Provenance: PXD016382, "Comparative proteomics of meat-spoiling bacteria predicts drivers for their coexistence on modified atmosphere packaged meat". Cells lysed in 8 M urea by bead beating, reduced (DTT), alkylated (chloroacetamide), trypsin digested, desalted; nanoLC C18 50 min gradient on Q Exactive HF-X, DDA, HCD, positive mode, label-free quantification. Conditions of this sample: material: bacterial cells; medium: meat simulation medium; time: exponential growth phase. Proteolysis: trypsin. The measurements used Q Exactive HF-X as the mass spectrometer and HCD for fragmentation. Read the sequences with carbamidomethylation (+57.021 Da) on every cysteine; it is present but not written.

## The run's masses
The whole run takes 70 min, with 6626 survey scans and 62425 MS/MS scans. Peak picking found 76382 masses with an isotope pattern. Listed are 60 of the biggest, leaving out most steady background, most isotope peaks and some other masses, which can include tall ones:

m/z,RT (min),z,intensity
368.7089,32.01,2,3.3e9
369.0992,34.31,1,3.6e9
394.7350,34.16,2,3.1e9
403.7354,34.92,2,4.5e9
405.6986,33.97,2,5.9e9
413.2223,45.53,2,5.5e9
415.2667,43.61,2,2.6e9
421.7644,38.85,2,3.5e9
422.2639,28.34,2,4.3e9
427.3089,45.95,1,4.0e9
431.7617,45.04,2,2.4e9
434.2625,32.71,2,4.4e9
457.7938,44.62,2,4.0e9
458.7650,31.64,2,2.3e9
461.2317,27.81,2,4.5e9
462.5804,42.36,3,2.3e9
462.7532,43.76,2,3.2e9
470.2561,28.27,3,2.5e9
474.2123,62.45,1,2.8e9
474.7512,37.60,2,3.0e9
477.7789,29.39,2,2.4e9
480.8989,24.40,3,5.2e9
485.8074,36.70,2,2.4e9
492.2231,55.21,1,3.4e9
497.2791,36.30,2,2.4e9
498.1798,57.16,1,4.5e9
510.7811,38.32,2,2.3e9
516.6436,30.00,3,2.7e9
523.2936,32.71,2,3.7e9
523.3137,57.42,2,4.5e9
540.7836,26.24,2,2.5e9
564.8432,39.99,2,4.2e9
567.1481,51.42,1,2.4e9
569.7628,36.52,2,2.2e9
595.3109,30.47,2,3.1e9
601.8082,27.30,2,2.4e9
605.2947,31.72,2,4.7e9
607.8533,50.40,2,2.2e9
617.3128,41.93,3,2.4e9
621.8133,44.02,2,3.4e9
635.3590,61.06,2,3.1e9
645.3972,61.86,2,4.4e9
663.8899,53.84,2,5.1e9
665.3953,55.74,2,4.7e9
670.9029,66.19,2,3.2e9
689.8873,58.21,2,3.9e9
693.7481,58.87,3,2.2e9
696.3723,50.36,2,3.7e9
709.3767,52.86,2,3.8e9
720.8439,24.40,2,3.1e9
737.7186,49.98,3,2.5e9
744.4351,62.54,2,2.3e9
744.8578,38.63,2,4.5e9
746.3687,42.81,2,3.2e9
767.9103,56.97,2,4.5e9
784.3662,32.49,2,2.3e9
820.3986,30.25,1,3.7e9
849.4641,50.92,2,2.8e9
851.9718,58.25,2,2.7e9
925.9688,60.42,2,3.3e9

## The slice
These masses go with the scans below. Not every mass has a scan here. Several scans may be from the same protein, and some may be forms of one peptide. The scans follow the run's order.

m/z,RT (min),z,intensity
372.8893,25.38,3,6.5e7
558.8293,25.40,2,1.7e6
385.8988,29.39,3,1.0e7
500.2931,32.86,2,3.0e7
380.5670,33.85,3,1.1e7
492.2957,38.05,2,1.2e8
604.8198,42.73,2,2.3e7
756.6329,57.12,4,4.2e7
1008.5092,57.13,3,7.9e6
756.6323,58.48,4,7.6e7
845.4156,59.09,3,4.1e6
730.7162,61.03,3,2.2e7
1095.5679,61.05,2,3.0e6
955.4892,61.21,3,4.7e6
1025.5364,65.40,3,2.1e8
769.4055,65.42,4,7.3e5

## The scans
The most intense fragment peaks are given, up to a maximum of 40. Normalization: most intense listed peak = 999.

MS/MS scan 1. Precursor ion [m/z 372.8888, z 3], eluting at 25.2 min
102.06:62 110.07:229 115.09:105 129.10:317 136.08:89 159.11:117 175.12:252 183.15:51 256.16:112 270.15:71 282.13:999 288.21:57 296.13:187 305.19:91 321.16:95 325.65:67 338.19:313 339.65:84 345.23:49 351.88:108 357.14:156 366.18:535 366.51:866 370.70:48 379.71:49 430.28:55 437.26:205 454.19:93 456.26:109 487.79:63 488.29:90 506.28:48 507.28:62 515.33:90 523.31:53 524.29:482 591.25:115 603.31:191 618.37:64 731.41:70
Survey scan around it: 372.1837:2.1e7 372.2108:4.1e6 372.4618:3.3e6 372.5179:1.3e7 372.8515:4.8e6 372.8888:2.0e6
Interpreted peaks: 175.12 (y(1)); 618.37 (y(5)); 430.28 (y(7)++); 487.79 (y(8)++); 523.31 (y(9)++); 115.09 (a(2))
Plausible peptides: {"AADIKDVTKR": 0.90}

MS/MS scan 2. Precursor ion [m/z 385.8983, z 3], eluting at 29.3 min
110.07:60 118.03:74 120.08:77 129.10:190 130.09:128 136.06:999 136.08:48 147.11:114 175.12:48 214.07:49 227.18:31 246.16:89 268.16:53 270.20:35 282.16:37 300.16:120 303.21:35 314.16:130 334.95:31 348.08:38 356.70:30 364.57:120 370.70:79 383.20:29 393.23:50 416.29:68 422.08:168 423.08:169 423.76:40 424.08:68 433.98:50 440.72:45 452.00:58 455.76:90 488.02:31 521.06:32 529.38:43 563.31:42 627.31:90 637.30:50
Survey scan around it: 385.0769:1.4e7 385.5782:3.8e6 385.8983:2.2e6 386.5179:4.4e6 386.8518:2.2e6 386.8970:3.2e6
Interpreted peaks: 147.11 (y(1)); 303.21 (y(3)); 416.29 (y(4)); 529.38 (y(5)); 627.31 (b(5)); 314.16 (b(5)++); 370.70 (b(6)++); 455.76 (b(8)++); 129.10 (y(1)-H2O); 130.09 (y(1)-NH3); 120.08 (b(2)-NH3++); 563.31 (b(5)-CH4SO); 364.57 (prec-CH4SO+++); 110.07 (imm. H)
Plausible peptides: {"RVM(+15.99)SHLLGVK": 0.99}

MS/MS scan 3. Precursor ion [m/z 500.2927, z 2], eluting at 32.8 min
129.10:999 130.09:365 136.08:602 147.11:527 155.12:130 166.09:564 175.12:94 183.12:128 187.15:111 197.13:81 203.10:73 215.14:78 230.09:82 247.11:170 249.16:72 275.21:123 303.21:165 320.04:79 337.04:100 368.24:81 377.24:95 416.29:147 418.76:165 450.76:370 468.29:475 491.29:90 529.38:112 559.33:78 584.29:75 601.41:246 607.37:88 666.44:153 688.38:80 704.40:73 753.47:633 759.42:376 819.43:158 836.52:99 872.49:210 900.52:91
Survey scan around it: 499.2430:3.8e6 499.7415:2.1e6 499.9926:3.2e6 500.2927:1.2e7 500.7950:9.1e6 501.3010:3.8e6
Compared with scan 2, the neutral mass is about 156.10 Da lighter. Recurring here: scan 2's y(1), y(3), y(4) and y(5).
Interpreted peaks: 147.11 (y(1)); 303.21 (y(3)); 416.29 (y(4)); 529.38 (y(5)); 666.44 (y(6)); 753.47 (y(7)); 377.24 (y(7)++); 900.52 (y(8)); 450.76 (y(8)++); 247.11 (b(2)); 584.29 (b(5)); 129.10 (y(1)-H2O); 130.09 (y(1)-NH3); 368.24 (y(7)-H2O++); 418.76 (y(8)-CH4SO++); 183.12 (b(2)-CH4SO); 468.29 (prec-CH4SO++); 491.29 (prec-H2O++)
Plausible peptides: {"VM(+15.99)SHLLGVK": 0.99}

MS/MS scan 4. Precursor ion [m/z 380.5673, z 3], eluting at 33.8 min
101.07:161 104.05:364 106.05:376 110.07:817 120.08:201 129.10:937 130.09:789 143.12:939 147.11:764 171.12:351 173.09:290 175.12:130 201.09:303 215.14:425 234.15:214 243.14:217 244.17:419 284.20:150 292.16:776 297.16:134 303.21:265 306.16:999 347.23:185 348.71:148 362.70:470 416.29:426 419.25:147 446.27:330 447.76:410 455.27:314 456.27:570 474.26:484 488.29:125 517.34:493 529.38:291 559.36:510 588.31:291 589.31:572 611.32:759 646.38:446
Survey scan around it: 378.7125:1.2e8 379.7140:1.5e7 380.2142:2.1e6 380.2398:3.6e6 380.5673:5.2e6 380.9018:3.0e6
Against scan 2, this peptide measures about 15.99 Da lighter. The peaks in common include that scan's y(1), y(3), y(4) and y(5). Shifted by that mass, divided by the ion's charge: that scan's b(5) to 611.32, b(5)++ to 306.16, b(6)++ to 362.70, b(8)++ to 447.76.
Interpreted peaks: 147.11 (y(1)); 303.21 (y(3)); 416.29 (y(4)); 529.38 (y(5)); 474.26 (b(4)); 611.32 (b(5)); 306.16 (b(5)++); 362.70 (b(6)++); 419.25 (b(7)++); 447.76 (b(8)++); 129.10 (y(1)-H2O); 130.09 (y(1)-NH3); 297.16 (b(5)-H2O++); 488.29 (b(9)-H2O++); 143.12 (internal-LG-CO); 171.12 (internal-LG); 284.20 (internal-LLG); 104.05 (imm. M); 110.07 (imm. H)
Plausible peptides: {"RVMSHLLGVK": 0.99}

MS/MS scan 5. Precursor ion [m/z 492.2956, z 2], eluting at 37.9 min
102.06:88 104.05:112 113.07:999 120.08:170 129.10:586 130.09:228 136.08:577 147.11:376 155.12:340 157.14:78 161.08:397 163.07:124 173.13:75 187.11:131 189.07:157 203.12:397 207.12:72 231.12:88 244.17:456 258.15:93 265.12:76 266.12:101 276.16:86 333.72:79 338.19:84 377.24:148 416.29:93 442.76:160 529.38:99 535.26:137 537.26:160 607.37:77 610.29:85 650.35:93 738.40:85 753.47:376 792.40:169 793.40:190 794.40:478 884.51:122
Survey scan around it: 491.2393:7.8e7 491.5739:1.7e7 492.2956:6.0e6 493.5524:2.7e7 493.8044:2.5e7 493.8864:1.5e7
Relative to scan 3, the neutral mass is about 15.99 Da lighter. The peaks in common include scan 3's y(1), y(4), y(5), y(7) and y(7)++. Shifted by that mass, divided by the ion's charge: that scan's b(2) to 231.12, y(8) to 884.51, y(8)++ to 442.76.
Interpreted peaks: 147.11 (y(1)); 416.29 (y(4)); 529.38 (y(5)); 333.72 (y(6)++); 753.47 (y(7)); 377.24 (y(7)++); 884.51 (y(8)); 442.76 (y(8)++); 231.12 (b(2)); 129.10 (y(1)-H2O); 130.09 (y(1)-NH3); 203.12 (a(2)); 338.19 (internal-SHL); 104.05 (imm. M)
Plausible peptides: {"VMSHLLGVK": 0.99}

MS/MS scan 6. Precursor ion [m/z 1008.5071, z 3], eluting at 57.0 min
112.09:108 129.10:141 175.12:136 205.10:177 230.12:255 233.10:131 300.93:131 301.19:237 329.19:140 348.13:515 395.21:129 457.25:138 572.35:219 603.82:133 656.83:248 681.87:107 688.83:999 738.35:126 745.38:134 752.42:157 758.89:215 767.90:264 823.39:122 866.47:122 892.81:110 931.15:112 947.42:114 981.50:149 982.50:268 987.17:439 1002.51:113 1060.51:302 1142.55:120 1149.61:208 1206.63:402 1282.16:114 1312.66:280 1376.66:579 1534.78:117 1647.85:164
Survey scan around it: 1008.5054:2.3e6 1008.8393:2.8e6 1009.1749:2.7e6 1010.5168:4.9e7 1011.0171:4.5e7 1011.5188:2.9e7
Interpreted peaks: 175.12 (y(1)); 395.21 (y(3)); 752.42 (y(6)); 1142.55 (y(9)); 1376.66 (y(11)); 688.83 (y(11)++); 745.38 (y(12)++); 982.50 (y(16)++); 233.10 (b(2)); 348.13 (b(3)); 947.42 (b(9)); 1060.51 (b(10)); 1647.85 (b(15)); 1312.66 (y(11)-CH4SO); 656.83 (y(11)-CH4SO++); 758.89 (b(14)-H2O++); 205.10 (a(2)); 987.17 (prec-CH4SO+++); 1002.51 (prec-H2O+++); 112.09 (imm. R-NH3)
Plausible peptides: {"TMDIGGDKELPYLTLPHEM(+15.99)NPFLGYR": 0.90}

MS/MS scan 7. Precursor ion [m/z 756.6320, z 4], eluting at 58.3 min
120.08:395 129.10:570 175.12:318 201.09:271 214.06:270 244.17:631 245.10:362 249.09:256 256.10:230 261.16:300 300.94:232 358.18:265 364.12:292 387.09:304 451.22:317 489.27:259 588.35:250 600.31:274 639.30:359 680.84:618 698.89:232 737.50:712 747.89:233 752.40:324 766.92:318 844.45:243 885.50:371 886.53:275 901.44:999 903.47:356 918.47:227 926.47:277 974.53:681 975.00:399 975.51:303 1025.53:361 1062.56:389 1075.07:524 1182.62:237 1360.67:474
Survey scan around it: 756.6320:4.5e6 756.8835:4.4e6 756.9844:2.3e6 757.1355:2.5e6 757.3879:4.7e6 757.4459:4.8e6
Interpreted peaks: 175.12 (y(1)); 1360.67 (y(11)); 680.84 (y(11)++); 844.45 (y(14)++); 249.09 (b(2)); 364.12 (b(3)); 120.08 (imm. F)
Plausible peptides: {"TM(+15.99)DIGGDKELPYLTLPHEMNPFLGYR": 0.60, "something else": 0.40}

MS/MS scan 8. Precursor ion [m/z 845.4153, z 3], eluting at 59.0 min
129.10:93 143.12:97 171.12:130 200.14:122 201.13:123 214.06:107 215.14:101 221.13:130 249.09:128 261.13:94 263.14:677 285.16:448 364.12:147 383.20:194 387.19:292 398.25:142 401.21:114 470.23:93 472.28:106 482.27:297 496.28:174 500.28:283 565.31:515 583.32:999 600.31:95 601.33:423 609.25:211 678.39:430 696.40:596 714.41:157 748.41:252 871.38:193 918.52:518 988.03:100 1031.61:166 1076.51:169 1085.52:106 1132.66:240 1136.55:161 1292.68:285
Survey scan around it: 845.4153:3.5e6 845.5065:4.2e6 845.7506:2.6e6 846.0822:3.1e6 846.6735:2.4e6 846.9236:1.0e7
Interpreted peaks: 263.14 (y(2)); 871.38 (y(7)); 1085.52 (y(9)); 249.09 (b(2)); 364.12 (b(3)); 1076.51 (b(10)); 1136.55 (b(20)++); 470.23 (b(5)-CH4SO)
Plausible peptides: {"TM(+15.99)DIGGDKELPYLTLPHEMNPF": 0.90}

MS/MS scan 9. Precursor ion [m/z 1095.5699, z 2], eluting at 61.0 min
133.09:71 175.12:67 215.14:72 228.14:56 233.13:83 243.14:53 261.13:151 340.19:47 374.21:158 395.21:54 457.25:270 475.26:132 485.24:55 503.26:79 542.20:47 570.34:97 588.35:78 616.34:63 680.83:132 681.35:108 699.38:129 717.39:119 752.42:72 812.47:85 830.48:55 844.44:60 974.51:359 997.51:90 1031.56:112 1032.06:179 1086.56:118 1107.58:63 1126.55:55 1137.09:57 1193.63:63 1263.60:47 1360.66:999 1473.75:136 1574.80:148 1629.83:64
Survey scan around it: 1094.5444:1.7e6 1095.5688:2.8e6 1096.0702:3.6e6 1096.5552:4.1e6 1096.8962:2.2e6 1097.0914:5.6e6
Relative to scan 6, this peptide measures about 833.37 Da lighter. The peaks in common include scan 6's y(1), y(3) and y(6).
Interpreted peaks: 175.12 (y(1)); 395.21 (y(3)); 752.42 (y(6)); 997.51 (y(8)); 1126.55 (y(9)); 1263.60 (y(10)); 1360.66 (y(11)); 680.83 (y(11)++); 1473.75 (y(12)); 1574.80 (y(13)); 844.44 (y(14)++); 974.51 (y(16)++); 243.14 (b(2)); 340.19 (b(3)); 503.26 (b(4)); 616.34 (b(5)); 717.39 (b(6)); 830.48 (b(7)); 1193.63 (b(10)); 485.24 (b(4)-H2O); 699.38 (b(6)-H2O); 812.47 (b(7)-H2O); 215.14 (a(2)); 475.26 (a(4)); 588.35 (a(5)); 1086.56 (prec-H2O++); 233.13 (internal-PY-CO); 261.13 (internal-PY); 374.21 (internal-LPY)
Plausible peptides: {"ELPYLTLPHEMNPFLGYR": 0.99}

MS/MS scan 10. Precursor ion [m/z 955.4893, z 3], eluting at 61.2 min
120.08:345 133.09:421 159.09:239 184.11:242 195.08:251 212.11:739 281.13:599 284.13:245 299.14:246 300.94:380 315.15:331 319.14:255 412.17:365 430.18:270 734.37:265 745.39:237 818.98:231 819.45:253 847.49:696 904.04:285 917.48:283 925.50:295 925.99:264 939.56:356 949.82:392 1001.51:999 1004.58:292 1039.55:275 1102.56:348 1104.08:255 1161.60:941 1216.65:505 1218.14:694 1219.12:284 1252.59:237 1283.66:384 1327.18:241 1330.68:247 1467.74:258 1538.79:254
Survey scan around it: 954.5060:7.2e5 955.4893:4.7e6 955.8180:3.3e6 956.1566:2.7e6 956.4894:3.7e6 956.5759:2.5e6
Interpreted peaks: 1001.51 (y(9)); 1102.56 (y(10)); 1330.68 (y(12)); 1467.74 (y(13)); 734.37 (y(13)++); 1538.79 (y(14)); 925.50 (y(17)++); 1039.55 (y(19)++); 1104.08 (y(20)++); 1161.60 (y(21)++); 1218.14 (y(22)++); 1283.66 (y(23)++); 1327.18 (y(24)++); 917.48 (y(25)+++); 212.11 (b(2)); 299.14 (b(3)); 430.18 (b(4)); 195.08 (b(2)-NH3); 281.13 (b(3)-H2O); 412.17 (b(4)-H2O); 184.11 (a(2)); 949.82 (prec-NH3+++)
Plausible peptides: {"NPSMIDEEVIVVAHDLTPSDTAQLNR": 0.90}

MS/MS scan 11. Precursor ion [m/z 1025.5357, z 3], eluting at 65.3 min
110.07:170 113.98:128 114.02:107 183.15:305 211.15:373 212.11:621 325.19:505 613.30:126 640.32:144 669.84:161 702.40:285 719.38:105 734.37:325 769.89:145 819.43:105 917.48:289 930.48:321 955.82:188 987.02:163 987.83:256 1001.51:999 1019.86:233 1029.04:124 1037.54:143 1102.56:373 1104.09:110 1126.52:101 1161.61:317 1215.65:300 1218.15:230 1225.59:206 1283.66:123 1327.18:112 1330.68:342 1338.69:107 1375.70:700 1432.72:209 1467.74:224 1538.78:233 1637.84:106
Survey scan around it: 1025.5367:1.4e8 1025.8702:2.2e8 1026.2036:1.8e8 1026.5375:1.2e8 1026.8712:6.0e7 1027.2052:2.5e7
Compared with scan 10, this peptide measures about 210.14 Da heavier. The peaks in common include that scan's y(13), y(13)++, y(14), y(20)++, y(21)++, y(22)++, y(23)++ and y(24)++. Shifted by that mass: that scan's b(4) to 640.32 (b(6) here).
Interpreted peaks: 702.40 (y(6)); 1001.51 (y(9)); 1102.56 (y(10)); 1215.65 (y(11)); 1330.68 (y(12)); 1467.74 (y(13)); 734.37 (y(13)++); 1538.78 (y(14)); 769.89 (y(14)++); 1637.84 (y(15)); 819.43 (y(15)++); 1104.09 (y(20)++); 1161.61 (y(21)++); 1218.15 (y(22)++); 1283.66 (y(23)++); 1327.18 (y(24)++); 1375.70 (y(25)++); 1432.72 (y(26)++); 987.83 (y(27)+++); 211.15 (b(2)); 325.19 (b(3)); 640.32 (b(6)); 1126.52 (b(10)); 1225.59 (b(11)); 1338.69 (b(12)); 930.48 (b(17)++); 987.02 (b(18)++); 1037.54 (b(19)++); 1029.04 (b(19)-NH3++); 183.15 (a(2)); 1019.86 (prec-NH3+++); 212.11 (internal-PN); 110.07 (imm. H)
Plausible peptides: {"LPNPSMIDEEVIVVAHDLTPSDTAQLNR": 0.95}

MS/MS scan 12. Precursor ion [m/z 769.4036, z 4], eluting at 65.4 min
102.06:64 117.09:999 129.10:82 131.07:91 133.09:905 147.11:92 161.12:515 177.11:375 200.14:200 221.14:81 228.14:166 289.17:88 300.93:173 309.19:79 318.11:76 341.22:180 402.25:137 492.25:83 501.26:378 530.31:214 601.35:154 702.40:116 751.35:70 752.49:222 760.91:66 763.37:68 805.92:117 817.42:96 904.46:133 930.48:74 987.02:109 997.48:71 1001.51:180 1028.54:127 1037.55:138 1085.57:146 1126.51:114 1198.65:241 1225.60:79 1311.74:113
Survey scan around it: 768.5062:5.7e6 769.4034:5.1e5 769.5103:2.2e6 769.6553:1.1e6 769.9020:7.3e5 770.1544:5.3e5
Same neutral mass as scan 11, in a different charge state and at about the same time. Recurring here: scan 11's b(10), b(11), b(17)++, b(18)++, b(19)++, y(6) and y(9).
Interpreted peaks: 289.17 (y(2)); 402.25 (y(3)); 530.31 (y(4)); 601.35 (y(5)); 702.40 (y(6)); 817.42 (y(7)); 904.46 (y(8)); 1001.51 (y(9)); 501.26 (y(9)++); 997.48 (b(9)); 1126.51 (b(10)); 1225.60 (b(11)); 930.48 (b(17)++); 987.02 (b(18)++); 1037.55 (b(19)++); 492.25 (b(5)-NH3); 1028.54 (b(19)-H2O++); 102.06 (imm. E)
Plausible peptides: {"LPNPSMIDEEVIVVAHDLTPSDTAQLNR": 0.90}
Probable co-eluting peptide: NLLLDEYFIGITK, 2+, precursor 769.93. Ions: 147.11 (y(1)); 228.14 (b(2)); 341.22 (b(3)); 1085.57 (y(9)); 1198.65 (y(10)); 1311.74 (y(11))

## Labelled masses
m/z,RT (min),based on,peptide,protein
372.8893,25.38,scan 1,AADIKDVTKR,ptsP
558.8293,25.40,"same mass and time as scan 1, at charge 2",AADIKDVTKR,ptsP
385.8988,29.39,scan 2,RVM(+15.99)SHLLGVK,ptsP
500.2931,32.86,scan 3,VM(+15.99)SHLLGVK,ptsP
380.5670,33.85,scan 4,RVMSHLLGVK,ptsP
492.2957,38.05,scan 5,VMSHLLGVK,ptsP
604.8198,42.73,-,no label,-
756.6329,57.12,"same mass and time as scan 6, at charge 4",TMDIGGDKELPYLTLPHEM(+15.99)NPFLGYR,ptsP
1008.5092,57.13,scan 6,TMDIGGDKELPYLTLPHEM(+15.99)NPFLGYR,ptsP
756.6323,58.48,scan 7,TM(+15.99)DIGGDKELPYLTLPHEMNPFLGYR (uncertain),"ptsP, if the peptide is right"
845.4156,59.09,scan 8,TM(+15.99)DIGGDKELPYLTLPHEMNPF,ptsP
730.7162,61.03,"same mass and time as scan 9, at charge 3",ELPYLTLPHEMNPFLGYR,ptsP
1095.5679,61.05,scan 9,ELPYLTLPHEMNPFLGYR,ptsP
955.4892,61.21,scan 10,NPSMIDEEVIVVAHDLTPSDTAQLNR,ptsP
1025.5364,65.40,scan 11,LPNPSMIDEEVIVVAHDLTPSDTAQLNR,ptsP
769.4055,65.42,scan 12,LPNPSMIDEEVIVVAHDLTPSDTAQLNR,ptsP

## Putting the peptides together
- Scans 1, 2, 3, 4, 5, 6, 8, 9, 10, 11 and 12: 8 peptides of Phosphoenolpyruvate-protein phosphotransferase (ptsP, A0AAW9K5H8). These scans cover residues 129-175 and 335-360 of its 573 residues. Scan 7 may belong here too.